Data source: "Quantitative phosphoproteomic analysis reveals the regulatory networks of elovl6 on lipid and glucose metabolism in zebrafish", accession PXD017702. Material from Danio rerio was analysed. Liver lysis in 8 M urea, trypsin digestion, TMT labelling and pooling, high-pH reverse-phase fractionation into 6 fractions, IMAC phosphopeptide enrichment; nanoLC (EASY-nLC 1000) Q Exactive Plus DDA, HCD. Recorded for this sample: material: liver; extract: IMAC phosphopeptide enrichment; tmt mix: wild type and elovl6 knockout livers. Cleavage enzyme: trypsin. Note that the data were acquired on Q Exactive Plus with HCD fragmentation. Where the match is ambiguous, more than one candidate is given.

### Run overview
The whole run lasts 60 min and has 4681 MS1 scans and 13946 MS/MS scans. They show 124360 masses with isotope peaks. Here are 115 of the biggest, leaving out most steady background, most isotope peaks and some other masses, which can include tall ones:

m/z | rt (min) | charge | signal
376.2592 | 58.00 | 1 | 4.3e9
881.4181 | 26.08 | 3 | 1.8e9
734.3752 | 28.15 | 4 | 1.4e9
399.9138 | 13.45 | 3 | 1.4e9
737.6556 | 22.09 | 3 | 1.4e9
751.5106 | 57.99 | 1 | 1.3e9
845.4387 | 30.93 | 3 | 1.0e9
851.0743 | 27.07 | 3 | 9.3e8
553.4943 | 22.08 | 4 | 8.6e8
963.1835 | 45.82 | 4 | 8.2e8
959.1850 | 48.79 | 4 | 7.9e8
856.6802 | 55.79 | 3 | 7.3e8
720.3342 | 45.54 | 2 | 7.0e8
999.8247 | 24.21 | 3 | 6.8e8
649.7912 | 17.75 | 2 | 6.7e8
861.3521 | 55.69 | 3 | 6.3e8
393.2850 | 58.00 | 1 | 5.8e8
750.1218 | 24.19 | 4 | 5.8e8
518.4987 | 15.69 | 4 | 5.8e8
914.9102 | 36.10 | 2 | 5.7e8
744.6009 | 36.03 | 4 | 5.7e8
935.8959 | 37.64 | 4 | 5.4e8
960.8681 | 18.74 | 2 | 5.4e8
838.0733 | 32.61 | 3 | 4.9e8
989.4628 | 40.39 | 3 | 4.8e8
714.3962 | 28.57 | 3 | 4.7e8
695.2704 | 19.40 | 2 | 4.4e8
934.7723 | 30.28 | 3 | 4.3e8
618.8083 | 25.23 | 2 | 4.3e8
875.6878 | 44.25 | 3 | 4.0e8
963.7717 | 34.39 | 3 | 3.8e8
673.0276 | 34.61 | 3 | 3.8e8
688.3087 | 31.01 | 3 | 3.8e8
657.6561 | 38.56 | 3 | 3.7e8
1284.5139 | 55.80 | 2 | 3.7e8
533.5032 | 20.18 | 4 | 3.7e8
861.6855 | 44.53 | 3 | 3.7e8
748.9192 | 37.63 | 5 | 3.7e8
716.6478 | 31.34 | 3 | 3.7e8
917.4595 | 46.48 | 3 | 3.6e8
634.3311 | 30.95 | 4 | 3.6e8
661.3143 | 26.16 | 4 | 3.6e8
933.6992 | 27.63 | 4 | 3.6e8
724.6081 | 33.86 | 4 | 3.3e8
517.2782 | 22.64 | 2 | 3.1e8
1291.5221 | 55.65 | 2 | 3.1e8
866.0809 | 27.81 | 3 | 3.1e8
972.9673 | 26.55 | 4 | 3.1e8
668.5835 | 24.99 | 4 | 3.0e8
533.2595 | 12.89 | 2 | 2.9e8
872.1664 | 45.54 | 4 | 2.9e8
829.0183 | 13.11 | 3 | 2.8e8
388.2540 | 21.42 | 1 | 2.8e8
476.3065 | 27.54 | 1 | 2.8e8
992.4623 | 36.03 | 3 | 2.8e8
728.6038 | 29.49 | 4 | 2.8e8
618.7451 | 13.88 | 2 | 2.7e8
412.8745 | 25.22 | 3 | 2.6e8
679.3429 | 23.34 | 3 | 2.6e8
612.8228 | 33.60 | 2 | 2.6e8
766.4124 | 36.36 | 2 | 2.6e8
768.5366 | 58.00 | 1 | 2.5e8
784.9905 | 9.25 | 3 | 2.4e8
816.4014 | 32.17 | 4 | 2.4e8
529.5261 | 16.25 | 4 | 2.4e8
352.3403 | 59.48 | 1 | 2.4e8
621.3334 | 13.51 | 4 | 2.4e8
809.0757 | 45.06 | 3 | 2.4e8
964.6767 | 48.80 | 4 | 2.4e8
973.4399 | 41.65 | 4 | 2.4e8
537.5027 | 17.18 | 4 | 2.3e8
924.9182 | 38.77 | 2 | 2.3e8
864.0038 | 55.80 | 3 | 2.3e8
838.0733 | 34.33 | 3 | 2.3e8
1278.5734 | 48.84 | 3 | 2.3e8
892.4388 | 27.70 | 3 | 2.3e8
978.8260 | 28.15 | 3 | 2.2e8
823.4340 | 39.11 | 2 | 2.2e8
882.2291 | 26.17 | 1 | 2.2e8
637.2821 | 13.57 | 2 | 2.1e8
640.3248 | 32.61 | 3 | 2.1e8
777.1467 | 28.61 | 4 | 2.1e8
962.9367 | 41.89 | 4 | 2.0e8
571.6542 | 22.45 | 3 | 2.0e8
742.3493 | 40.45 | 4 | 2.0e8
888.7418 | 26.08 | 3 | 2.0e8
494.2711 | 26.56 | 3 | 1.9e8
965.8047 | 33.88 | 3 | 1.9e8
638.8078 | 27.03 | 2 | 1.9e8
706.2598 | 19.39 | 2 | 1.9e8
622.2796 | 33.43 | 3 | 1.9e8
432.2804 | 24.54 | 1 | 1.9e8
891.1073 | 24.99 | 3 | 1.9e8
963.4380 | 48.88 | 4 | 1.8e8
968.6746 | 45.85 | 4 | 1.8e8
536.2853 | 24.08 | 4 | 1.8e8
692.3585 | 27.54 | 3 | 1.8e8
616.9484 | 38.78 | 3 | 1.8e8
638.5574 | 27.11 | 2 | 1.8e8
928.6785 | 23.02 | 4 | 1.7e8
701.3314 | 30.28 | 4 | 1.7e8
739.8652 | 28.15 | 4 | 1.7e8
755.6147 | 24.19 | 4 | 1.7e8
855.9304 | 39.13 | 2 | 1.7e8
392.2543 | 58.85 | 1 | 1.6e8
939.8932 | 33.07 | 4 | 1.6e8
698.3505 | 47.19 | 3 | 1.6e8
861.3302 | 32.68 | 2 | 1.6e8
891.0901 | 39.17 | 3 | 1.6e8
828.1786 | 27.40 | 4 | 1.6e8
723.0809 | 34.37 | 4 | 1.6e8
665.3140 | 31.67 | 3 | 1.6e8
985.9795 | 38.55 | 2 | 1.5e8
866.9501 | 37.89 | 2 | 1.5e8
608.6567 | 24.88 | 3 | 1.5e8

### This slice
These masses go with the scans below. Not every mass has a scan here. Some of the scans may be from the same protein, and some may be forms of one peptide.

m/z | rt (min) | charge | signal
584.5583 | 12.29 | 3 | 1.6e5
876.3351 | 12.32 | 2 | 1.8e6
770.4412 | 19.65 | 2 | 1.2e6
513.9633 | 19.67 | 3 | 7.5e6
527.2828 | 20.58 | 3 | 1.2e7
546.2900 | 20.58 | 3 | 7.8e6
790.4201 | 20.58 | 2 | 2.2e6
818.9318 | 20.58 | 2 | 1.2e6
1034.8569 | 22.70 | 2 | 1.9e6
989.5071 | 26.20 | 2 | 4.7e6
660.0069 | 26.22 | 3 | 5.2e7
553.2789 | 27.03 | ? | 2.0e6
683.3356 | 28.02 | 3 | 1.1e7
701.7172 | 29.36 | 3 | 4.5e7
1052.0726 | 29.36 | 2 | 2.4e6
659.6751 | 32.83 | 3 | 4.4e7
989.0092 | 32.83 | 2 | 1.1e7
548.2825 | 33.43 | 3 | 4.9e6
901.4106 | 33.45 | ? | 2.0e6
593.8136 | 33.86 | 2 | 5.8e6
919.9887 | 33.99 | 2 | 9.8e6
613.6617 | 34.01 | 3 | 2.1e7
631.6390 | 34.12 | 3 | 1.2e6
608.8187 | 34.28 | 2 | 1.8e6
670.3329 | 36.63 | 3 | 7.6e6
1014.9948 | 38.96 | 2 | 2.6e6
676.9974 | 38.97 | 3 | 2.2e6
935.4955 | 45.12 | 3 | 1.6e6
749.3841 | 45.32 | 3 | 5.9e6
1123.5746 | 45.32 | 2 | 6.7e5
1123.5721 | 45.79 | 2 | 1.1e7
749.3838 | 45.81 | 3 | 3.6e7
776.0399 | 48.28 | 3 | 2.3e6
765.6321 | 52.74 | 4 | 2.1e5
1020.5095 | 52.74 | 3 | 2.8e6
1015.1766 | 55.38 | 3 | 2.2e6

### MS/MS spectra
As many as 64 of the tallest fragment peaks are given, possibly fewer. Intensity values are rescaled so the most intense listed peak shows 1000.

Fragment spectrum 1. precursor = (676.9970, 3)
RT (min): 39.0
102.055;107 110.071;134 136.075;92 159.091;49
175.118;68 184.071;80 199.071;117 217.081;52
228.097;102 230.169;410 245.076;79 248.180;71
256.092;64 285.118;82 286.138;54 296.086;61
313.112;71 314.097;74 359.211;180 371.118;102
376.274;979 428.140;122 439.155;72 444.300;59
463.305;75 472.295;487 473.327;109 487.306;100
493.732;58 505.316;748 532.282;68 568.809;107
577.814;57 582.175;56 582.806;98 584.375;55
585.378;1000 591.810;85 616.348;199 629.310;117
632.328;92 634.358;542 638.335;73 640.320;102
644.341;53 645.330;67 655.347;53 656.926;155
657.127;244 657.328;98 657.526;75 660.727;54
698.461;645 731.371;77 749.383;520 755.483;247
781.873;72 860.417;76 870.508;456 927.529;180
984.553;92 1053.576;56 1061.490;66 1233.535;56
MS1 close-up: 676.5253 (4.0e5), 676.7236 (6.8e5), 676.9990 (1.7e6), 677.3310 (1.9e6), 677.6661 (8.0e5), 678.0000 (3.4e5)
Fragment annotation:
ion	m/z
y1 +K(tmt)	376.27
y2 +E	505.32
y3 +E	634.36
y4 +D	749.38
b1 +(tmt)-E	359.21
b2 +I	472.30
b3 +L	585.38
b4 +L	698.46
b5 +G	755.48
b6 +D	870.51
b7 +G	927.53
b8 +G	984.55
y2-H2O	487.31
y3-H2O	616.35
y4-H2O	731.37
y5-H2O	860.42
y8-H3PO4	1061.49
y10-H3PO4	1233.54
b9-H3PO4	1053.58
a2	444.30
precursor-H3PO4+++	644.34
int. ED-CO	217.08
int. ED	245.08
int. LGD	286.14
imm(E)	102.06
cleaved tag	230.17
Sequence: (tmt)-EILLGDGGS(ph)EDEEK(tmt) 0.99
From: Nuclear casein kinase and cyclin-dependent kinase substrate 1 (nucks1a, Q66I37)

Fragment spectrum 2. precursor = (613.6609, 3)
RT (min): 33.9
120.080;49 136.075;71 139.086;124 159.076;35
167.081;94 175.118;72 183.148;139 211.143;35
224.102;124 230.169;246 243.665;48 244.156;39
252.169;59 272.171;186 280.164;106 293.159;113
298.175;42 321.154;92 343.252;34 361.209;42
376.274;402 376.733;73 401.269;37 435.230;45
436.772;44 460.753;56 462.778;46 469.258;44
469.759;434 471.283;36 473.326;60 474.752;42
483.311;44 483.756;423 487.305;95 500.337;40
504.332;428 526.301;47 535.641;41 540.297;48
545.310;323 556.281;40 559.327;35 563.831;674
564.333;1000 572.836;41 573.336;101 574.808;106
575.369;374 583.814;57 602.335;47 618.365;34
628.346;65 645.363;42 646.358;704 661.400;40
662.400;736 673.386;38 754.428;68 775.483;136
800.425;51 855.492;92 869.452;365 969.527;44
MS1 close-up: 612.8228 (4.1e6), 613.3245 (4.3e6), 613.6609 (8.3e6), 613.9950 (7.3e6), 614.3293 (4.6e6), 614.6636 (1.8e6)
Fragment annotation:
ion	m/z
y1 +K(tmt)	376.27
y2 +Q	504.33
y3 +A	575.37
y4 +S	662.40
y5 +L	775.48
y6++ +P	436.77
b1 +(tmt)-L	343.25
b3 +SD	545.31
b4 +T	646.36
b6 +PG	800.43
y2-NH3	487.31
y2-NH3++	244.16
y7-H3PO4++	471.28
b4-H2O	628.35
b7-H3PO4	869.45
a4	618.37
int. SA	159.08
int. PL-CO	183.15
int. PL	211.14
int. PLS-H2O	280.16
int. PLS	298.18
cleaved tag	230.17
Sequence: (tmt)-LSDTPGS(ph)PLSAQK(tmt) 0.99
From: Polymerase delta-interacting protein 3 isoform X1 (poldip3, A0A8M3AQ58)

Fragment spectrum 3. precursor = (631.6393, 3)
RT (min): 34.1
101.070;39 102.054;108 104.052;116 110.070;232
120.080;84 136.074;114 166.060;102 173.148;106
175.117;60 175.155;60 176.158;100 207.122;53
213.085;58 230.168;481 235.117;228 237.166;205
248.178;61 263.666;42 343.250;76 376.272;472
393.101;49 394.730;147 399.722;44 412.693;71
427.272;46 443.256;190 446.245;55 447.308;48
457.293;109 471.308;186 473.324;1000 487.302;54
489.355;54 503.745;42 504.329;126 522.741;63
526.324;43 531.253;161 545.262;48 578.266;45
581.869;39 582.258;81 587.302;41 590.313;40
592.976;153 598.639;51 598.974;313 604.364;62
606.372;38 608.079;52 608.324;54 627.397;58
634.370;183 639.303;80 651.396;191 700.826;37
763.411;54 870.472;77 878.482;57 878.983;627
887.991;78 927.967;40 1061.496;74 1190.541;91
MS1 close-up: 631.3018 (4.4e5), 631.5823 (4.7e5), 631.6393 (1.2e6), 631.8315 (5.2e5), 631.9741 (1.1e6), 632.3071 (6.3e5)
Fragment annotation:
ion	m/z
y1 +K(tmt)	376.27
y2 +P	473.32
y2++	237.17
y3 +M	604.36
b1 +(tmt)-L	343.25
b2 +Q	471.31
b3 +Y	634.37
b4 +E	763.41
b7-H3PO4	1061.50
b8-H3PO4	1190.54
a3	606.37
precursor-H3PO4+++	598.64
imm(Q)	101.07
imm(E)	102.05
imm(M)	104.05
imm(Y)	136.07
cleaved tag	230.17
precursor-H3PO4+++ M+1	598.97
Sequence: (tmt)-LQYES(ph)NDEMPK(tmt) as its M+1 isotope 0.99
From: Phosphoinositide phospholipase C (plce1, A0A8M9PWG9)

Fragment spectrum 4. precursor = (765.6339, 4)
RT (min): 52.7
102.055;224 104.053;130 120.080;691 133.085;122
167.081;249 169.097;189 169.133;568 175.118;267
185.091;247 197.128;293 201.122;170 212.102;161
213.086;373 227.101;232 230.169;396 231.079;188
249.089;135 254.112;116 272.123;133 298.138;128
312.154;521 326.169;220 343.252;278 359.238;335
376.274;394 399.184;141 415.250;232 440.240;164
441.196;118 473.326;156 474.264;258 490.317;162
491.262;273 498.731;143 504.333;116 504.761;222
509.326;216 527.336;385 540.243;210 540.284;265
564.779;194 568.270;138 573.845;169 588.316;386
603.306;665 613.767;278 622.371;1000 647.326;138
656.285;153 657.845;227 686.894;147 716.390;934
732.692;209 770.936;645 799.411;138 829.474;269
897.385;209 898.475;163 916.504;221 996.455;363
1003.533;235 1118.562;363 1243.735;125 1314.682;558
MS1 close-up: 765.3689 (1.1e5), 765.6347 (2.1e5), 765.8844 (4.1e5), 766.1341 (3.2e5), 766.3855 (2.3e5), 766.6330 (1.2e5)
Fragment annotation:
ion	m/z
y1 +R	175.12
y3 +AI	359.24
y4 +D	474.26
y5 +E	603.31
y6 +I	716.39
y7 +L	829.47
y8 +S	916.50
y9 +S	1003.53
y10 +D	1118.56
y12 +PV	1314.68
y12++	657.85
b6	897.39
b7 +V	996.46
b4-H3PO4	588.32
b6-H3PO4	799.41
b7-H3PO4	898.48
int. PVD	312.15
int. PVDS	399.18
imm(E)	102.06
imm(M)	104.05
cleaved tag	230.17
Sequence: (tmt)-STS(ph)TPNVTM(ox)LSTTVPVDSSLIEDAIR 0.40; or (tmt)-STST(ph)PNVTM(ox)LSTTVPVDSSLIEDAIR 0.30; or (tmt)-S(ph)TSTPNVTM(ox)LSTTVPVDSSLIEDAIR 0.15; or (tmt)-ST(ph)STPNVTM(ox)LSTTVPVDSSLIEDAIR 0.15
The fragments leave the site open.
From: RAF proto-oncogene serine/threonine-protein kinase (raf1a, D3KYU7)

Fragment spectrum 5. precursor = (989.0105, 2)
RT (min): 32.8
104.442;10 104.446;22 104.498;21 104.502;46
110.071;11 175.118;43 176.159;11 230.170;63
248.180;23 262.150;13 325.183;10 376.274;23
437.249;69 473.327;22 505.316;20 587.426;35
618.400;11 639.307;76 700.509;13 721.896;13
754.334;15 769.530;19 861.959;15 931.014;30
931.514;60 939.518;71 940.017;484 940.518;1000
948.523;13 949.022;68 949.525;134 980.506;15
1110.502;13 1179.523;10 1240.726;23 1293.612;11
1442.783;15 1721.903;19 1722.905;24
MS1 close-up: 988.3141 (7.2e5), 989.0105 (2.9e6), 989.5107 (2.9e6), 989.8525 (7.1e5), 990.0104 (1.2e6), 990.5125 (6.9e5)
Fragment annotation:
ion	m/z
y1 +R	175.12
y3 +VY	437.25
y5 +SD	639.31
y6 +D	754.33
y9 +NIE	1110.50
b1 +(tmt)-K(tmt)	587.43
b2 +L	700.51
y10-H3PO4	1179.52
b3-H3PO4	769.53
b7-H3PO4	1240.73
b9-H3PO4	1442.78
b9-H3PO4++	721.90
precursor-H3PO4++	940.02
cleaved tag	230.17
precursor-H3PO4++ M+1	940.52
Sequence: (tmt)-K(tmt)LS(ph)NIEDSDVYR 0.99
From: PDZ and LIM domain protein 3 (pdlim3a, Q4VBT3)

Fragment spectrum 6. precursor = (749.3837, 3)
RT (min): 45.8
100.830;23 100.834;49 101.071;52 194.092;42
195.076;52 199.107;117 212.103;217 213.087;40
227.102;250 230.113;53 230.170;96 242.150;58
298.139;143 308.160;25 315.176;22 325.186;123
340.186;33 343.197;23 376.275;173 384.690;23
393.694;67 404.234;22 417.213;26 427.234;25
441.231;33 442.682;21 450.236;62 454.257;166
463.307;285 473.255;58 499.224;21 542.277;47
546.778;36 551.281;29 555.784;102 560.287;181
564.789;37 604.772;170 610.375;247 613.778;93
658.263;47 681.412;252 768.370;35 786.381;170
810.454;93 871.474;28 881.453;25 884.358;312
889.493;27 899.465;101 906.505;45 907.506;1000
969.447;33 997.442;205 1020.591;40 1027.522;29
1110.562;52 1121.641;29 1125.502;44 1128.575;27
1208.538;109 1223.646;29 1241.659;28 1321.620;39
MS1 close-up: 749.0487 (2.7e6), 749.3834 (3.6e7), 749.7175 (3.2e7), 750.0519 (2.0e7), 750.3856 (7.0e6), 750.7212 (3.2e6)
Fragment annotation:
ion	m/z
y1 +K(tmt)	376.28
y2 +S	463.31
y3 +F	610.38
y4 +A	681.41
y5 +E	810.45
y6 +P	907.51
y6++	454.26
y7 +L	1020.59
y8 +T	1121.64
b2 +(tmt)-SS	404.23
b4 +SS(ph)	658.26
b6 +PE	884.36
b7 +L	997.44
b8 +Q	1125.50
y6-H2O	889.49
b3-H2O	473.26
b4-H3PO4	560.29
b6-H3PO4	786.38
b7-H3PO4	899.47
b8-H3PO4	1027.52
b9-H3PO4	1128.58
b9-H2O	1208.54
b10-H3PO4	1241.66
b10-H2O	1321.62
a7	969.45
int. PE-CO	199.11
int. QT-H2O	212.10
int. PE	227.10
int. QT	230.11
int. LQ	242.15
int. PEA	298.14
int. LQT-H2O	325.19
int. PEL	340.19
int. LQT	343.20
int. TLPE	441.23
imm(Q)	101.07
cleaved tag	230.17
Sequence: (tmt)-SSSS(ph)PELQTLPEAFSK(tmt) 0.55; or (tmt)-SSS(ph)SPELQTLPEAFSK(tmt) 0.40
The fragments leave the site open.
From: Tuberin isoform X2 (tsc2, A0AC58JCF9)

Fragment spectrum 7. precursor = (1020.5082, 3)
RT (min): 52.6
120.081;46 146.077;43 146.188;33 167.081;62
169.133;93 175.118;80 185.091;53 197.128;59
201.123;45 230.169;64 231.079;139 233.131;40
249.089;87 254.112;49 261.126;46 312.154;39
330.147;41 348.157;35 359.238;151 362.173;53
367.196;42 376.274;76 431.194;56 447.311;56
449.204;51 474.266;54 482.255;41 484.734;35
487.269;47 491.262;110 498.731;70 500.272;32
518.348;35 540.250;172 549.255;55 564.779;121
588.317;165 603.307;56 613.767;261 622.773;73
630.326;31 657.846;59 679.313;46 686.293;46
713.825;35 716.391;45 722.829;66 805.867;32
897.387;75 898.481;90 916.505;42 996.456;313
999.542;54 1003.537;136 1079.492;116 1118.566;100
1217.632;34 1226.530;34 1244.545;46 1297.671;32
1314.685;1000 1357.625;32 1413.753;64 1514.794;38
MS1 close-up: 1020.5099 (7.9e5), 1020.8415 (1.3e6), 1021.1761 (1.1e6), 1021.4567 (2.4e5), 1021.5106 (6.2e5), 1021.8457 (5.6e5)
Fragment annotation:
ion	m/z
y1 +R	175.12
y3 +AI	359.24
y4 +D	474.27
y5 +E	603.31
y6 +I	716.39
y8 +SL	916.51
y9 +S	1003.54
y10 +D	1118.57
y11 +V	1217.63
y12 +P	1314.69
y12++	657.85
y13 +V	1413.75
y14 +T	1514.79
b4	686.29
b6 +PN	897.39
b7 +V	996.46
b9 +TM(ox)	1244.55
b10 +L	1357.63
b3-H3PO4	487.27
b4-H3PO4	588.32
b7-H3PO4	898.48
b8-H2O	1079.49
b9-H2O	1226.53
int. VP-CO	169.13
int. VP	197.13
int. VT	201.12
int. TM(ox)-H2O	231.08
int. M(ox)L-CO	233.13
int. TM(ox)	249.09
int. M(ox)L	261.13
int. PVD	312.15
int. VTM(ox)-H2O	330.15
int. VTM(ox)	348.16
int. TM(ox)L	362.17
int. TM(ox)LS	449.20
cleaved tag	230.17
Sequence: (tmt)-STS(ph)TPNVTM(ox)LSTTVPVDSSLIEDAIR 0.40; or (tmt)-STST(ph)PNVTM(ox)LSTTVPVDSSLIEDAIR 0.30; or (tmt)-S(ph)TSTPNVTM(ox)LSTTVPVDSSLIEDAIR 0.15; or (tmt)-ST(ph)STPNVTM(ox)LSTTVPVDSSLIEDAIR 0.10
The fragments leave the site open.
From: RAF proto-oncogene serine/threonine-protein kinase (raf1a, D3KYU7)

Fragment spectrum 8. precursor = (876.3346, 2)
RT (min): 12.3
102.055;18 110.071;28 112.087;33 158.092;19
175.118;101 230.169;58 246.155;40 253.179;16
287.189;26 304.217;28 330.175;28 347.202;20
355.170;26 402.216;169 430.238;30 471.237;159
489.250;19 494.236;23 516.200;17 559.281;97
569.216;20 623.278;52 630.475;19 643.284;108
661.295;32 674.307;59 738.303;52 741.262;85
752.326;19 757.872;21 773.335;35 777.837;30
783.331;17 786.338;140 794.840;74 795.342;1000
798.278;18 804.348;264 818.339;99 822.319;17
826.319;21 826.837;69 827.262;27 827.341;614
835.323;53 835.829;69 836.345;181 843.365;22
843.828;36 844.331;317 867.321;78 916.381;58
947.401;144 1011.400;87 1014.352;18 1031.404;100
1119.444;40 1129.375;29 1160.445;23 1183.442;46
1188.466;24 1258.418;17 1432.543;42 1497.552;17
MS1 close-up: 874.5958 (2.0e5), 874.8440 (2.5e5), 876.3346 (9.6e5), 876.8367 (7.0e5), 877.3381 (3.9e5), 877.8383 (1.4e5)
Fragment annotation:
ion	m/z
y1 +R	175.12
y2 +A	246.16
y3 +T	347.20
y4 +M(ox)	494.24
y5 +E	623.28
y6 +D	738.30
y9 +GTD	1011.40
y11 +GD	1183.44
b1 +(tmt)-G	287.19
b2 +D	402.22
b3 +S(ph)	569.22
b5 +GD	741.26
b6 +G	798.28
b8 +TD	1014.35
b9 +D	1129.38
b10 +E	1258.42
y1-NH3	158.09
y3-NH3	330.18
y4-CH4SO	430.24
y5-CH4SO	559.28
y6-CH4SO	674.31
y7-H2O	835.32
y9-CH4SO	947.40
y11-CH4SO	1119.44
b3-H3PO4	471.24
b5-H3PO4	643.28
b8-H3PO4	916.38
b9-H3PO4	1031.40
b10-H3PO4	1160.45
precursor-H3PO4++	827.34
precursor-CH4SO++	844.33
precursor-H2O++	867.32
imm(E)	102.06
imm(R-NH3)	112.09
cleaved tag	230.17
Sequence: (tmt)-GDS(ph)GDGTDDEM(ox)TAR 0.99
From: Phosphoinositide phospholipase C (plce1, A0A8M9PWG9)

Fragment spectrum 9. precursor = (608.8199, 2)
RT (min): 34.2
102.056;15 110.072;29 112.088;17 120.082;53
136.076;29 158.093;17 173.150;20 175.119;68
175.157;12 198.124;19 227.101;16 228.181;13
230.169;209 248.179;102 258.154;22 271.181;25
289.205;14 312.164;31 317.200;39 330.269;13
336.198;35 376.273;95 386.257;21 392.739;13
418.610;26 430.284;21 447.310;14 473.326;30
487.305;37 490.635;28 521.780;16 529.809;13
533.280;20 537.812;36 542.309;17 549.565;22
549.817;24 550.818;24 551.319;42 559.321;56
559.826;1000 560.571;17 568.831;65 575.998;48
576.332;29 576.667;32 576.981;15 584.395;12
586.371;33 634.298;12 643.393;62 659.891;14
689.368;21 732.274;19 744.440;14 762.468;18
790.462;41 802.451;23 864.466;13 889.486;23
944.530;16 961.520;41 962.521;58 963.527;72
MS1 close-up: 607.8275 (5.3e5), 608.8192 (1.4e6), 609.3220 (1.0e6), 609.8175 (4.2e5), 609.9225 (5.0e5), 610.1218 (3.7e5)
Fragment annotation:
ion	m/z
y1 +R	175.12
b1 +(tmt)-S	317.20
b2 +L	430.28
b3 +G	487.31
b4 +V	586.37
b5 +G	643.39
b6 +F	790.46
y1-NH3	158.09
y2-H3PO4	258.15
y5-H3PO4	533.28
y7-H3PO4	689.37
y8-H3PO4	802.45
b8-H3PO4	944.53
a1	289.21
a6	762.47
precursor-H3PO4++	559.83
imm(R-NH3)	112.09
imm(F)	120.08
cleaved tag	230.17
Sequence: (tmt)-SLGVGFAT(ph)R 0.99
From: a variant or close relative of Fatty acid-binding protein 3, muscle and heart (fabp3, Q8UVG7)

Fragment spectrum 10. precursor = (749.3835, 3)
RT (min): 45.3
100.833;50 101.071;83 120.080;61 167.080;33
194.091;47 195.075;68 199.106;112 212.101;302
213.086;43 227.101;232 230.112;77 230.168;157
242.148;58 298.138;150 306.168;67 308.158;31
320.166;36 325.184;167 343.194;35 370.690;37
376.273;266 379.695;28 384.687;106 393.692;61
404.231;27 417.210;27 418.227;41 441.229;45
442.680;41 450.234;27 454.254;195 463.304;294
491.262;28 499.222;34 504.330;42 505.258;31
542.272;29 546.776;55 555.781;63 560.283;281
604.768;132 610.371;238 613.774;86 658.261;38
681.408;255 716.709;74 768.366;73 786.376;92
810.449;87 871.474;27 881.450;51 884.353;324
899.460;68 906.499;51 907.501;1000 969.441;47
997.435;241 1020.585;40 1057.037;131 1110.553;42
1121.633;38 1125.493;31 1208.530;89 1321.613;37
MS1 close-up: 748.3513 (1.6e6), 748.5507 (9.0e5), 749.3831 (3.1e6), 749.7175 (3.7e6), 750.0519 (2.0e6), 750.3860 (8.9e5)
Fragment annotation:
ion	m/z
y1 +K(tmt)	376.27
y2 +S	463.30
y3 +F	610.37
y4 +A	681.41
y5 +E	810.45
y6 +P	907.50
y6++	454.25
y7 +L	1020.59
y8 +T	1121.63
b2 +(tmt)-SS	404.23
b3 +S	491.26
b4 +S(ph)	658.26
b6 +PE	884.35
b7 +L	997.44
b8 +Q	1125.49
b4-H3PO4	560.28
b6-H3PO4	786.38
b7-H3PO4	899.46
b9-H2O	1208.53
b10-H2O	1321.61
a7	969.44
int. PE-CO	199.11
int. QT-H2O	212.10
int. PE	227.10
int. QT	230.11
int. LQ	242.15
int. PEA	298.14
int. LQT-H2O	325.18
int. LQT	343.19
int. TLPE	441.23
imm(Q)	101.07
imm(F)	120.08
cleaved tag	230.17
Sequence: (tmt)-SSSS(ph)PELQTLPEAFSK(tmt) 0.95
From: Tuberin isoform X2 (tsc2, A0AC58JCF9)

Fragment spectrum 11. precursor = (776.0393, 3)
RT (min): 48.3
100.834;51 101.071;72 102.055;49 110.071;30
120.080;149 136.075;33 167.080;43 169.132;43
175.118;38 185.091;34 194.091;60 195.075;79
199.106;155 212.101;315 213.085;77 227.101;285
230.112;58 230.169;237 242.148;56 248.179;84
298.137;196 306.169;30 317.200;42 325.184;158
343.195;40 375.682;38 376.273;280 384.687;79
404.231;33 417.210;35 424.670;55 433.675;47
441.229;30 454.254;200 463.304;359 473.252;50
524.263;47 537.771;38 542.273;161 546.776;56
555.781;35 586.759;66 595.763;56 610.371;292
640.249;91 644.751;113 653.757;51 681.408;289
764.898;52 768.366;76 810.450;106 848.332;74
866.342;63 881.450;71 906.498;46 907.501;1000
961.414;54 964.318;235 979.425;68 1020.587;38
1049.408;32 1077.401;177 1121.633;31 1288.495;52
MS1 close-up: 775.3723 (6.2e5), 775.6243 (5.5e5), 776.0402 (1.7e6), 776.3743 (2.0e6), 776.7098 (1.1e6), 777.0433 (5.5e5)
Against scan 10, this peptide measures about 79.97 Da heavier. Recurring here: scan 10's y2, y3, y4, y5, y6, y6++, y7 and y8. Moved by the same mass: that scan's b6 to 964.32, b7 to 1077.40.
Fragment annotation:
ion	m/z
y1 +K(tmt)	376.27
y2 +S	463.30
y3 +F	610.37
y4 +A	681.41
y5 +E	810.45
y6 +P	907.50
y6++	454.25
y7 +L	1020.59
y8 +T	1121.63
b1 +(tmt)-S	317.20
b2 +S	404.23
b6	964.32
b7 +L	1077.40
b3-H3PO4	473.25
b4-H3PO4	640.25
b6-H3PO4	866.34
b7-H3PO4	979.43
b9-H2O	1288.50
a7	1049.41
int. PE-CO	199.11
int. QT-H2O	212.10
int. PE	227.10
int. QT	230.11
int. LQ	242.15
int. PEA	298.14
int. LQT-H2O	325.18
int. LQT	343.20
int. TLPE	441.23
imm(Q)	101.07
imm(E)	102.06
imm(F)	120.08
cleaved tag	230.17
Sequence: (tmt)-SSS(ph)S(ph)PELQTLPEAFSK(tmt) 0.95
From: Tuberin isoform X2 (tsc2, A0AC58JCF9)

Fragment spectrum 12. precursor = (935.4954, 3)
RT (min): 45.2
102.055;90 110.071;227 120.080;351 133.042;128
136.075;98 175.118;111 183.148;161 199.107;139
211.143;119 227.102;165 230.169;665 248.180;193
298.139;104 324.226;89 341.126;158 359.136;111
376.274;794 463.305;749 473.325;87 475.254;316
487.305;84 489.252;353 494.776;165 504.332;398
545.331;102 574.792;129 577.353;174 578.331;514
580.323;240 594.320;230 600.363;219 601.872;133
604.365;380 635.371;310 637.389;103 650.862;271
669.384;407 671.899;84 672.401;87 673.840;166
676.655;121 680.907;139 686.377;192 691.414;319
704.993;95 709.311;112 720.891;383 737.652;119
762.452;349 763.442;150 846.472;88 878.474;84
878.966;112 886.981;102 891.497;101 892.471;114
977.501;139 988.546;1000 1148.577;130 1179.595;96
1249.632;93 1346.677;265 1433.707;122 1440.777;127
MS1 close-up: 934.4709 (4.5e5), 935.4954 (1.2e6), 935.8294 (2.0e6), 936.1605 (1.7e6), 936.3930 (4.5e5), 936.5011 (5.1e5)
Fragment annotation:
ion	m/z
y1 +K(tmt)	376.27
y2 +S	463.31
y3 +D	578.33
y4 +I	691.41
y5 +A	762.45
y6 +E	891.50
y7 +P	988.55
y7++	494.78
y8 +C(cam)	1148.58
y8++	574.79
y9 +T	1249.63
y10 +P	1346.68
y10++	673.84
y11 +S	1433.71
b3 +(tmt)-VRD	600.36
b6 +S(ph)PL	977.50
b6++	489.25
b8++ +PI	594.32
b9++ +L	650.86
b10++ +A	686.38
b4-H3PO4	669.38
b8-H3PO4++	545.33
b9-H3PO4++	601.87
b10-H3PO4++	637.39
b11-H2O	1440.78
b11-H3PO4++	680.91
b11-H2O++	720.89
int. PL-CO	183.15
int. PT	199.11
int. PL	211.14
int. PE	227.10
int. PEA	298.14
int. LPI	324.23
int. PTC(cam)-H2O	341.13
int. PTC(cam)	359.14
imm(E)	102.06
imm(C(cam))	133.04
cleaved tag	230.17
Sequence: (tmt)-VRDS(ph)PLPILASPTC(cam)PEAIDSK(tmt) 0.99
From: Zinc fingers and homeoboxes protein 2a isoform X1 (zhx2a, A0AC58HFM6)

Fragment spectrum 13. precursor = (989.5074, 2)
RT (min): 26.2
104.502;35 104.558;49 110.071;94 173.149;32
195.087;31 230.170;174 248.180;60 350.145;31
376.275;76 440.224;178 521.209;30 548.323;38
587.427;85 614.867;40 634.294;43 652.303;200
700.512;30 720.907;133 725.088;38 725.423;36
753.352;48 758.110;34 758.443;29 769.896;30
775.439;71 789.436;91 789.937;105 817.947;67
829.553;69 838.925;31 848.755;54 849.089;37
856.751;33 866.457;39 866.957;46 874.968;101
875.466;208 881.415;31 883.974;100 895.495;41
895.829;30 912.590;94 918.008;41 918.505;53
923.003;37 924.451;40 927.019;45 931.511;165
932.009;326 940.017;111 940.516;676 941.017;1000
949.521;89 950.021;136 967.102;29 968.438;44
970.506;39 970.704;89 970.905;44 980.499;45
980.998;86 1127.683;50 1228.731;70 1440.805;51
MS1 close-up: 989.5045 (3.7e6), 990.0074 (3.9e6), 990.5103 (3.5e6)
Fragment annotation:
ion	m/z
y4	440.22
y6 +PD	652.30
y7 +T	753.35
y9 +TN	968.44
b1 +(tmt)-K(tmt)	587.43
b2 +L	700.51
b3 +E	829.55
b9++	769.90
y6-H2O	634.29
b4-H3PO4	912.59
b6-H3PO4	1127.68
b7-H3PO4	1228.73
b7-H3PO4++	614.87
b9-H3PO4	1440.81
b9-H3PO4++	720.91
b10-H3PO4++	789.44
b11-H3PO4++	817.95
b12-H3PO4++	874.97
precursor-H3PO4++	940.52
precursor-H2O++	980.50
precursor-NH3++	981.00
int. PDH	350.15
int. PDHGN	521.21
imm(H)	110.07
cleaved tag	230.17
b10-H3PO4++ M+1	789.94
b12-H3PO4++ M+1	875.47
precursor-H3PO4++ M+1	941.02
Sequence: (tmt)-K(tmt)LET(ph)TNTPDHGNL 0.98
From: E3 ubiquitin-protein ligase synoviolin (syvn1, Q803I8)

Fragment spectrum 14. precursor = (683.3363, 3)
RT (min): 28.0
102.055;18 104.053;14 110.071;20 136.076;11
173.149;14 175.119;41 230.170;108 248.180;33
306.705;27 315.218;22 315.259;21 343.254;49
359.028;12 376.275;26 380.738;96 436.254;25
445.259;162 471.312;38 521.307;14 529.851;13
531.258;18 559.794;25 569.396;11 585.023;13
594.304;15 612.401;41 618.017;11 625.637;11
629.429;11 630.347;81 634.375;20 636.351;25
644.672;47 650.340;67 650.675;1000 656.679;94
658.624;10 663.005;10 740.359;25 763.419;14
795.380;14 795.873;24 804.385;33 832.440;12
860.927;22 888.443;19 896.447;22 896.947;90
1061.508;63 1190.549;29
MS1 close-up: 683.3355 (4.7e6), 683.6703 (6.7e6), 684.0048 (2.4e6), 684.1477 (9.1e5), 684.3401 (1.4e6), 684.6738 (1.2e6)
Fragment annotation:
ion	m/z
y1 +R	175.12
y3 +PK(tmt)	629.43
y3++	315.22
y4++ +M	380.74
y5++ +E	445.26
y7++ +ND	559.79
b1 +(tmt)-L	343.25
b2 +Q	471.31
b3 +Y	634.38
b4 +E	763.42
y3-NH3	612.40
y3-NH3++	306.71
y5-H2O++	436.25
y8-H3PO4++	594.30
y10-H3PO4++	740.36
y11-H3PO4++	804.39
b5-H3PO4	832.44
b7-H3PO4	1061.51
b8-H3PO4	1190.55
a1	315.26
precursor-H3PO4+++	650.68
imm(E)	102.06
imm(M)	104.05
imm(Y)	136.08
cleaved tag	230.17
Sequence: (tmt)-LQYES(ph)NDEMPK(tmt)R 0.99
From: Phosphoinositide phospholipase C (plce1, A0A8M9PWG9)

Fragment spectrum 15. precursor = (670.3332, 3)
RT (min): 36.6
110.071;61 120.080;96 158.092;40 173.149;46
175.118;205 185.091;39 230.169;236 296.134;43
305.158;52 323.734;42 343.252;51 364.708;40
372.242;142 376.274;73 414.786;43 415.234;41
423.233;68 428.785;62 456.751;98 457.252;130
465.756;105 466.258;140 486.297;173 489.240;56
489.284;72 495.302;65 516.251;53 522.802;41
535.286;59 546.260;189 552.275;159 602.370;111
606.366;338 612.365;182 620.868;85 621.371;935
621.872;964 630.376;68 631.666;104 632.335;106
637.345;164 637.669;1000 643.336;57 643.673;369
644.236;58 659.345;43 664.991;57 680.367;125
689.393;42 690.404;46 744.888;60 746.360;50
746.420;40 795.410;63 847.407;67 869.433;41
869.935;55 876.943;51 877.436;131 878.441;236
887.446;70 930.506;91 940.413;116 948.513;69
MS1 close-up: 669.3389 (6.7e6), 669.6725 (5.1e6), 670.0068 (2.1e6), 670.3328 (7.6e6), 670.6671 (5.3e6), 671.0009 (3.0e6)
Fragment annotation:
ion	m/z
y1 +R	175.12
y3 +TF	423.23
y4 +E	552.28
y7 +C(cam)LD	940.41
b5++	535.29
y1-NH3	158.09
y2-NH3	305.16
b3-H3PO4++	372.24
b4-H3PO4++	428.79
b5-H3PO4++	486.30
b8-H3PO4++	680.37
b9-H3PO4++	744.89
b10-H3PO4++	795.41
precursor-H3PO4+++	637.67
imm(F)	120.08
cleaved tag	230.17
Sequence: (tmt)-SK(tmt)S(ph)LDC(cam)LDETFR 0.55; or (tmt)-S(ph)K(tmt)SLDC(cam)LDETFR 0.40
The fragments leave the site open.
From: Phosphoinositide phospholipase C (plce1, A0A8M9PWG9)

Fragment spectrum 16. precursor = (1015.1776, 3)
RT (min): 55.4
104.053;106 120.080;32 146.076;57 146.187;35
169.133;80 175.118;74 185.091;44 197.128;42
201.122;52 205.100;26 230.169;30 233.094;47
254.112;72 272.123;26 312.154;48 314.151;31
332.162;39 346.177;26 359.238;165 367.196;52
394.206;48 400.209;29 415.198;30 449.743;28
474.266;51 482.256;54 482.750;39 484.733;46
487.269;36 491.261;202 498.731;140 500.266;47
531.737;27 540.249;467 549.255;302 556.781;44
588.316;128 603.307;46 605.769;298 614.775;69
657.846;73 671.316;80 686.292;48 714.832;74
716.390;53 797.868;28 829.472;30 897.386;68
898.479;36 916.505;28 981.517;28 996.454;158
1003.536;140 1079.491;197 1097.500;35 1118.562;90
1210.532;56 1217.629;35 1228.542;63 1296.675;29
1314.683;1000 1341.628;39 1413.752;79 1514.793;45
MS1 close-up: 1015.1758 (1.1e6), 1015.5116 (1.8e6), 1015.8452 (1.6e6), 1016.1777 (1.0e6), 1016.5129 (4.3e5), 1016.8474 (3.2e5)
Fragment annotation:
ion	m/z
y1 +R	175.12
y3 +AI	359.24
y4 +D	474.27
y5 +E	603.31
y6 +I	716.39
y7 +L	829.47
y8 +S	916.51
y9 +S	1003.54
y10 +D	1118.56
y11 +V	1217.63
y12 +P	1314.68
y12++	657.85
y13 +V	1413.75
y14 +T	1514.79
b4	686.29
b6 +PN	897.39
b7 +V	996.45
b8 +T	1097.50
b9 +M	1228.54
b10 +L	1341.63
y12-H2O	1296.68
b3-H2O	487.27
b4-H3PO4	588.32
b7-H3PO4	898.48
b8-H2O	1079.49
b9-H2O	1210.53
int. VP-CO	169.13
int. VP	197.13
int. VT	201.12
int. TM-CO	205.10
int. TM	233.09
int. PVD	312.15
int. VTM-H2O	314.15
int. VTM	332.16
int. TML	346.18
imm(M)	104.05
cleaved tag	230.17
Sequence: (tmt)-STST(ph)PNVTMLSTTVPVDSSLIEDAIR 0.45; or (tmt)-STS(ph)TPNVTMLSTTVPVDSSLIEDAIR 0.25; or (tmt)-S(ph)TSTPNVTMLSTTVPVDSSLIEDAIR 0.20; or (tmt)-ST(ph)STPNVTMLSTTVPVDSSLIEDAIR 0.10
The fragments leave the site open.
From: RAF proto-oncogene serine/threonine-protein kinase (raf1a, D3KYU7)

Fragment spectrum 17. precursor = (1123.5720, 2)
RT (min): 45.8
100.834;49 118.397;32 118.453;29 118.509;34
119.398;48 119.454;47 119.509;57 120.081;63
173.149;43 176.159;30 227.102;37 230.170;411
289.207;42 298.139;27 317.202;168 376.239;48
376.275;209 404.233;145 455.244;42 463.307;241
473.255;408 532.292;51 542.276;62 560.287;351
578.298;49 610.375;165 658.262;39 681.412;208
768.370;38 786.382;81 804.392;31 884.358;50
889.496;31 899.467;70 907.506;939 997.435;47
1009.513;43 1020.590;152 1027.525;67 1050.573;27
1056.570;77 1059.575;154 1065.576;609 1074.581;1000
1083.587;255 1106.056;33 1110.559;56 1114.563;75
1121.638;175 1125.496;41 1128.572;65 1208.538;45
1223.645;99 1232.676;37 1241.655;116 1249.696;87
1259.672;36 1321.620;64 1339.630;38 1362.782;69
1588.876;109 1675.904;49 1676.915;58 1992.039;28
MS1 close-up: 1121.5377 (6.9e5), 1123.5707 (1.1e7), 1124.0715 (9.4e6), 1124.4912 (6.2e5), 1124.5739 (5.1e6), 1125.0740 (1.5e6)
Same neutral mass as scan 10, in a different charge state. A modification may sit on another residue here, which would move the fragments between the two sites. Recurring here: scan 10's b8, y1, y2, y3, y4, y6, y7 and y8.
Fragment annotation:
ion	m/z
y1 +K(tmt)	376.28
y2 +S	463.31
y3 +F	610.38
y4 +A	681.41
y6 +PE	907.51
y7 +L	1020.59
y8 +T	1121.64
y9 +Q	1249.70
y10 +L	1362.78
y12 +PE	1588.88
y13 +S	1675.90
b1 +(tmt)-S	317.20
b2 +S	404.23
b4 +S(ph)S	658.26
b6 +PE	884.36
b7 +L	997.44
b8 +Q	1125.50
b10 +TL	1339.63
y6-H2O	889.50
y9-NH3	1232.68
b3-H3PO4	473.26
b4-H3PO4	560.29
b6-H3PO4	786.38
b7-H3PO4	899.47
b8-H3PO4	1027.53
b9-H3PO4	1128.57
b9-H2O	1208.54
b10-H3PO4	1241.66
b10-H2O	1321.62
a1	289.21
a2	376.24
precursor-H3PO4++	1074.58
precursor-H2O++	1114.56
int. PE	227.10
int. PEA	298.14
imm(F)	120.08
cleaved tag	230.17
y13 M+1	1676.92
Sequence: (tmt)-SSS(ph)SPELQTLPEAFSK(tmt) 0.75; or (tmt)-SSSS(ph)PELQTLPEAFSK(tmt) 0.25
The fragments leave the site open.
From: Tuberin isoform X2 (tsc2, A0AC58JCF9)

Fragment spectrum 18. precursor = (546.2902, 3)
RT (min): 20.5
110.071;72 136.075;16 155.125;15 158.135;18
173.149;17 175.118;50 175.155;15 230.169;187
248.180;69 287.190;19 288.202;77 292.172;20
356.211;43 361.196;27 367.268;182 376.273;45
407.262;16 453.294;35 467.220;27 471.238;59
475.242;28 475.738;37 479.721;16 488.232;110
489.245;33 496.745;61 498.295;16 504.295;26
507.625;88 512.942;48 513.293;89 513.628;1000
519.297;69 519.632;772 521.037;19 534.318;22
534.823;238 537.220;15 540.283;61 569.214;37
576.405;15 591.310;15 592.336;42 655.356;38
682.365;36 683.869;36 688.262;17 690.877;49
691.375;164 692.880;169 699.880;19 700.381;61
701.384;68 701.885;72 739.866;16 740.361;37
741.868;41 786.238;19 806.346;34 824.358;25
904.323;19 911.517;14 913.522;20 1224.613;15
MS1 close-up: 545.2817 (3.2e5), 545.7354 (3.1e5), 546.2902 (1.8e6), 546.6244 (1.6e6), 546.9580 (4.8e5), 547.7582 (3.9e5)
Fragment annotation:
ion	m/z
y1 +K(tmt)	376.27
y2++ +K(tmt)	367.27
y4++ +GD	453.29
y5++ +Y	534.82
y6++ +D	592.34
b1 +(tmt)-G	287.19
b3 +S(ph)D	569.21
b6 +YGD	904.32
b2-H3PO4	356.21
b3-H3PO4	471.24
b6-H3PO4	806.35
precursor-H3PO4+++	513.63
precursor-H2O+++	540.28
imm(Y)	136.08
cleaved tag	230.17
Sequence: (tmt)-GS(ph)DYGDK(tmt)K(tmt) 0.99
From: Nuclear casein kinase and cyclin-dependent kinase substrate 1 (nucks1a, Q66I37)

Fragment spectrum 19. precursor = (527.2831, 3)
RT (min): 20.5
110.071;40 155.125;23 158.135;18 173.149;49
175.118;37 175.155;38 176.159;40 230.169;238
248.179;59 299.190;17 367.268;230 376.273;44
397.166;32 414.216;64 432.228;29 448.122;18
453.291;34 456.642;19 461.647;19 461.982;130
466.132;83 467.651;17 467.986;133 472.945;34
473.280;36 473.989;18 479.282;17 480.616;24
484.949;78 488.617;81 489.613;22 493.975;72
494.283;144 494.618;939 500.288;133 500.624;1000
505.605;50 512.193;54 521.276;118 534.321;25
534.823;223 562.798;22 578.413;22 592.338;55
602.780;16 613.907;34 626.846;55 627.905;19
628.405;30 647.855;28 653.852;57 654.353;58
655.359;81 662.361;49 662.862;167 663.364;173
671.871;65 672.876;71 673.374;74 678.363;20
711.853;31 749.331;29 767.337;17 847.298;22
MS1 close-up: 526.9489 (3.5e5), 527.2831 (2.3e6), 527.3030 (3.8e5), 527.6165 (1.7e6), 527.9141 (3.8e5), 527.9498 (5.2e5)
Compared with scan 18, this peptide measures about 57.02 Da lighter. The two peak together, so the shorter may have broken off the longer in the ion source. The peaks in common include that scan's y1, y2++, y4++, y5++ and y6++. Shifted by that mass: that scan's b3 to 512.19 (b2 here), b6 to 847.30 (b5 here).
Fragment annotation:
ion	m/z
y1 +K(tmt)	376.27
y2++ +K(tmt)	367.27
y4++ +GD	453.29
y5++ +Y	534.82
y6++ +D	592.34
b1 +(tmt)-S(ph)	397.17
b2 +D	512.19
b5 +YGD	847.30
b6++ +K(tmt)	602.78
b2-H3PO4	414.22
b5-H3PO4	749.33
precursor-H3PO4+++	494.62
precursor-H2O+++	521.28
cleaved tag	230.17
Sequence: (tmt)-S(ph)DYGDK(tmt)K(tmt) 0.98
From: Nuclear casein kinase and cyclin-dependent kinase substrate 1 (nucks1a, Q66I37)

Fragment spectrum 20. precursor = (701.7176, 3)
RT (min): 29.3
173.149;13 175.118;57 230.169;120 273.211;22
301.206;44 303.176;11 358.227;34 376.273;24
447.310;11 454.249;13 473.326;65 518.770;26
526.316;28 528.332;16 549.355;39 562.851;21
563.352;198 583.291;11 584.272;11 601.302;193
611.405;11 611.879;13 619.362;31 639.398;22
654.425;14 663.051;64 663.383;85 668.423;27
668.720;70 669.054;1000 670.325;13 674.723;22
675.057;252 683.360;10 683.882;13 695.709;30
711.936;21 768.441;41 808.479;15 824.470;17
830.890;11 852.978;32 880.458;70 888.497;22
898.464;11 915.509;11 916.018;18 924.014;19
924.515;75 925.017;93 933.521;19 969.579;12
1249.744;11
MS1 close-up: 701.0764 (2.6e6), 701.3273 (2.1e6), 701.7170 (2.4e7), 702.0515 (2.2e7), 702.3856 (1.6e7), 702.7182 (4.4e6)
Fragment annotation:
ion	m/z
y1 +R	175.12
y2 +Q	303.18
y5 +PNS	601.30
b1 +(tmt)-A	301.21
b2 +G	358.23
b4 +PA	526.32
b5 +I	639.40
b6 +E	768.44
b7++ +K(tmt)	563.35
b8++ +P	611.88
b9++ +L	668.42
y5-H2O	583.29
y5-NH3	584.27
y6-H3PO4	670.33
y8-H3PO4	880.46
y9-H3PO4++	619.36
y10-H3PO4++	683.88
y13-H3PO4++	824.47
y14-H3PO4++	852.98
b12-H3PO4++	808.48
b14-H3PO4++	916.02
a1	273.21
a5	611.41
precursor-H3PO4+++	669.05
precursor-H2O+++	695.71
cleaved tag	230.17
Sequence: (tmt)-AGPAIEK(tmt)PLS(ph)PNSQR 0.99
From: PAXIP1-associated glutamate-rich protein 1 (pagr1, E7F1D2)

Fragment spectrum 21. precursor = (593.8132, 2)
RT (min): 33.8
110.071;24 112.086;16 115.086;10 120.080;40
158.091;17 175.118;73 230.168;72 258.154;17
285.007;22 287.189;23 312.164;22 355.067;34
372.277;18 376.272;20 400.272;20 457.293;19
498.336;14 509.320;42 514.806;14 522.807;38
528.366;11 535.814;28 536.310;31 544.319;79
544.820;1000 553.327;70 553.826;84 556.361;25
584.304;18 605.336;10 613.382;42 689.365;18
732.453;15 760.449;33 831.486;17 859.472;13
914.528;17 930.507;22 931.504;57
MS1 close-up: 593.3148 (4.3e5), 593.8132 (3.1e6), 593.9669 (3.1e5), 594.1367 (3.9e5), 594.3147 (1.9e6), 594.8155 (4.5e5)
Fragment annotation:
ion	m/z
y1 +R	175.12
b1 +(tmt)-G	287.19
b2 +I	400.27
b3 +G	457.29
b4 +V	556.36
b5 +G	613.38
b6 +F	760.45
b7 +A	831.49
y1-NH3	158.09
y2-H3PO4	258.15
y7-H3PO4	689.37
b8-H3PO4	914.53
a2	372.28
a4	528.37
a6	732.45
precursor-H3PO4++	544.82
imm(R-NH3)	112.09
imm(F)	120.08
cleaved tag	230.17
Sequence: (tmt)-GIGVGFAT(ph)R 0.99
From: Fatty acid-binding protein 3, muscle and heart (fabp3, Q8UVG7)

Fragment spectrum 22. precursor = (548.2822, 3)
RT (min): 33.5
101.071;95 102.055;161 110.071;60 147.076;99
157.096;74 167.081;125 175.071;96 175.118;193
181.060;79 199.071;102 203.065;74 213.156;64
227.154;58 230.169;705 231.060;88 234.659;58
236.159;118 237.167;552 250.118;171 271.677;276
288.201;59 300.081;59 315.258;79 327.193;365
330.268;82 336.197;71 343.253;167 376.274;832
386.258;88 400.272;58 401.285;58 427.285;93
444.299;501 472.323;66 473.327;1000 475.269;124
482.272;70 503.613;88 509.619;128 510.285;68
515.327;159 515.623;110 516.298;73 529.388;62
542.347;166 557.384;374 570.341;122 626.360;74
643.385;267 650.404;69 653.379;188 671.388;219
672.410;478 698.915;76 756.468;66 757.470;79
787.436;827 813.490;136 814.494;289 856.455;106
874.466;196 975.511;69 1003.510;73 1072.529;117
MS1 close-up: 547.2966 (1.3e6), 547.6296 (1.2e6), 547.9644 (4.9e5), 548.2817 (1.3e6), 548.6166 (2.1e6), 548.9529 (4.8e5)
Fragment annotation:
ion	m/z
y1 +K(tmt)	376.27
y2 +P	473.33
y2++	237.17
b1 +(tmt)-L	343.25
b2 +T	444.30
b3 +I	557.38
b4 +D	672.41
b5 +D	787.44
b6 +S	874.47
b7 +E	1003.51
y3-H3PO4	542.35
y3-H3PO4++	271.68
y4-H3PO4	671.39
y4-H3PO4++	336.20
b6-H2O	856.46
b8-H3PO4	1072.53
a1	315.26
a3	529.39
a7	975.51
precursor-H3PO4+++	515.62
int. DS-CO	175.07
int. DS	203.07
int. DD	231.06
imm(E)	102.06
cleaved tag	230.17
Sequence: (tmt)-LTIDDSES(ph)PK(tmt) 0.99
From: Regulation of nuclear pre-mRNA domain-containing protein 1B isoform X1 (rprd1b, A0A8M2B9C1)

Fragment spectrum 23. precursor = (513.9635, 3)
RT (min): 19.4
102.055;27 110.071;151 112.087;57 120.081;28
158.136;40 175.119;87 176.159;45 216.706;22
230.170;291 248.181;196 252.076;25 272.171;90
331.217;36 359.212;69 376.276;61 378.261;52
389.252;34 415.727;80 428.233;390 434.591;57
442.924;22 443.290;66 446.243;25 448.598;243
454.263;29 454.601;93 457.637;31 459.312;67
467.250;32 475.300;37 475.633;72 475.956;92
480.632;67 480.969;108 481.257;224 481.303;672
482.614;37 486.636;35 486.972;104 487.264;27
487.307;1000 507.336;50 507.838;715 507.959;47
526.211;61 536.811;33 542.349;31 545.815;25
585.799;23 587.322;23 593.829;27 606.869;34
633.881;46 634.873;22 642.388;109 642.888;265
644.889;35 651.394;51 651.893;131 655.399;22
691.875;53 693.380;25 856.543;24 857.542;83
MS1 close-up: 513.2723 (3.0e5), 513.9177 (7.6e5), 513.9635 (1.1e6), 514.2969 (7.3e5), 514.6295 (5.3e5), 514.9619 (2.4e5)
Fragment annotation:
ion	m/z
y1 +K(tmt)	376.28
y4++ +PSK(tmt)	459.31
y5++ +P	507.84
b1 +(tmt)-E	359.21
b2 +S(ph)	526.21
y6-H3PO4++	542.35
b2-H3PO4	428.23
a1	331.22
precursor-H3PO4+++	481.30
precursor-H2O+++	507.96
imm(E)	102.06
cleaved tag	230.17
Sequence: (tmt)-ES(ph)PPSK(tmt)K(tmt) 0.98
From: Nuclear casein kinase and cyclin-dependent kinase substrate 1 (nucks1a, Q66I37)

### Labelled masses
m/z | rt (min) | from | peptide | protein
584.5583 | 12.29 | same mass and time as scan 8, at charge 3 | (tmt)-GDS(ph)GDGTDDEM(ox)TAR | plce1
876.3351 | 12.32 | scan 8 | (tmt)-GDS(ph)GDGTDDEM(ox)TAR | plce1
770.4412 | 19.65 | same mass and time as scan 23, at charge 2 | (tmt)-ES(ph)PPSK(tmt)K(tmt) | nucks1a
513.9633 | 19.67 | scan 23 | (tmt)-ES(ph)PPSK(tmt)K(tmt) | nucks1a
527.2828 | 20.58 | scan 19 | (tmt)-S(ph)DYGDK(tmt)K(tmt) | nucks1a
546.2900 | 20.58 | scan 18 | (tmt)-GS(ph)DYGDK(tmt)K(tmt) | nucks1a
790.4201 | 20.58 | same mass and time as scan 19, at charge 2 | (tmt)-S(ph)DYGDK(tmt)K(tmt) | nucks1a
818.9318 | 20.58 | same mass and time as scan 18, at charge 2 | (tmt)-GS(ph)DYGDK(tmt)K(tmt) | nucks1a
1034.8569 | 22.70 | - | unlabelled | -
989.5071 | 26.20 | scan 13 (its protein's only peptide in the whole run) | (tmt)-K(tmt)LET(ph)TNTPDHGNL | syvn1 (rests on one peptide)
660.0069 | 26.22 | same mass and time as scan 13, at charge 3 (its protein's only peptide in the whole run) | (tmt)-K(tmt)LET(ph)TNTPDHGNL | syvn1 (rests on one peptide)
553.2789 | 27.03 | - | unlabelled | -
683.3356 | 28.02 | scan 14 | (tmt)-LQYES(ph)NDEMPK(tmt)R | plce1
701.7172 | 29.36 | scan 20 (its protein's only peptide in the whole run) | (tmt)-AGPAIEK(tmt)PLS(ph)PNSQR | pagr1 (rests on one peptide)
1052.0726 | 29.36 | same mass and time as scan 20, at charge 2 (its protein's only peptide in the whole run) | (tmt)-AGPAIEK(tmt)PLS(ph)PNSQR | pagr1 (rests on one peptide)
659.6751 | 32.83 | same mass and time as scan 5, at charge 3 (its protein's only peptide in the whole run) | (tmt)-K(tmt)LS(ph)NIEDSDVYR | pdlim3a (rests on one peptide)
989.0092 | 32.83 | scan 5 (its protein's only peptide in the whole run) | (tmt)-K(tmt)LS(ph)NIEDSDVYR | pdlim3a (rests on one peptide)
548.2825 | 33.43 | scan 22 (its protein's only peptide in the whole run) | (tmt)-LTIDDSES(ph)PK(tmt) | rprd1b (rests on one peptide)
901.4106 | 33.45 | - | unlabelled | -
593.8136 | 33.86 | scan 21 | (tmt)-GIGVGFAT(ph)R | fabp3
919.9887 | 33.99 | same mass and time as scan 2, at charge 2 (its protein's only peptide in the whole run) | (tmt)-LSDTPGS(ph)PLSAQK(tmt) | poldip3 (rests on one peptide)
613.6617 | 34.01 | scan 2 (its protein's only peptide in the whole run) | (tmt)-LSDTPGS(ph)PLSAQK(tmt) | poldip3 (rests on one peptide)
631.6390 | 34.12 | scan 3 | (tmt)-LQYES(ph)NDEMPK(tmt) as its M+1 isotope | plce1
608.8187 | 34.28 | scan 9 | (tmt)-SLGVGFAT(ph)R | a variant or close relative of fabp3
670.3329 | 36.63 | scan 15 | (tmt)-SK(tmt)S(ph)LDC(cam)LDETFR (site uncertain) | plce1
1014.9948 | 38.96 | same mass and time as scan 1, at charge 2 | (tmt)-EILLGDGGS(ph)EDEEK(tmt) | nucks1a
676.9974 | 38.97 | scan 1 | (tmt)-EILLGDGGS(ph)EDEEK(tmt) | nucks1a
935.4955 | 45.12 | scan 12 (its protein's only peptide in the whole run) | (tmt)-VRDS(ph)PLPILASPTC(cam)PEAIDSK(tmt) | zhx2a (rests on one peptide)
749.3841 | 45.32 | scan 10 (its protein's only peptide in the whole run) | (tmt)-SSSS(ph)PELQTLPEAFSK(tmt) | tsc2 (rests on one peptide)
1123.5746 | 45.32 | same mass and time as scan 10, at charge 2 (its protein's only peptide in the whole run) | (tmt)-SSSS(ph)PELQTLPEAFSK(tmt) | tsc2 (rests on one peptide)
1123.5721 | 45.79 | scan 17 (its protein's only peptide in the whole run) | (tmt)-SSS(ph)SPELQTLPEAFSK(tmt) (site uncertain) | tsc2 (rests on one peptide)
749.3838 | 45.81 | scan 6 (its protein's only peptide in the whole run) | (tmt)-SSSS(ph)PELQTLPEAFSK(tmt) (site uncertain) | tsc2 (rests on one peptide)
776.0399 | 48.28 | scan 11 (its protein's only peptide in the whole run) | (tmt)-SSS(ph)S(ph)PELQTLPEAFSK(tmt) | tsc2 (rests on one peptide)
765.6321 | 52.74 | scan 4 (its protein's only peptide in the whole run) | (tmt)-STS(ph)TPNVTM(ox)LSTTVPVDSSLIEDAIR (site uncertain) | raf1a (rests on one peptide)
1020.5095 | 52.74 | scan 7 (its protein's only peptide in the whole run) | (tmt)-STS(ph)TPNVTM(ox)LSTTVPVDSSLIEDAIR (site uncertain) | raf1a (rests on one peptide)
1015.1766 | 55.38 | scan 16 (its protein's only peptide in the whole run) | (tmt)-STST(ph)PNVTMLSTTVPVDSSLIEDAIR (site uncertain) | raf1a (rests on one peptide)

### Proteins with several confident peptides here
- Scans 1, 18, 19 and 23: 4 peptides of Nuclear casein kinase and cyclin-dependent kinase substrate 1 (nucks1a, Q66I37). These scans cover residues 91-98, 150-163 and 272-278 of its 305 residues.
- Scans 3, 8, 14 and 15: 4 peptides of Phosphoinositide phospholipase C (plce1, A0A8M9PWG9). These scans cover residues 80-91, 1053-1066 and 1597-1608 of its 2289 residues.
- Scans 9 and 21: 2 peptides of Fatty acid-binding protein 3, muscle and heart (fabp3, Q8UVG7) or of its close relatives.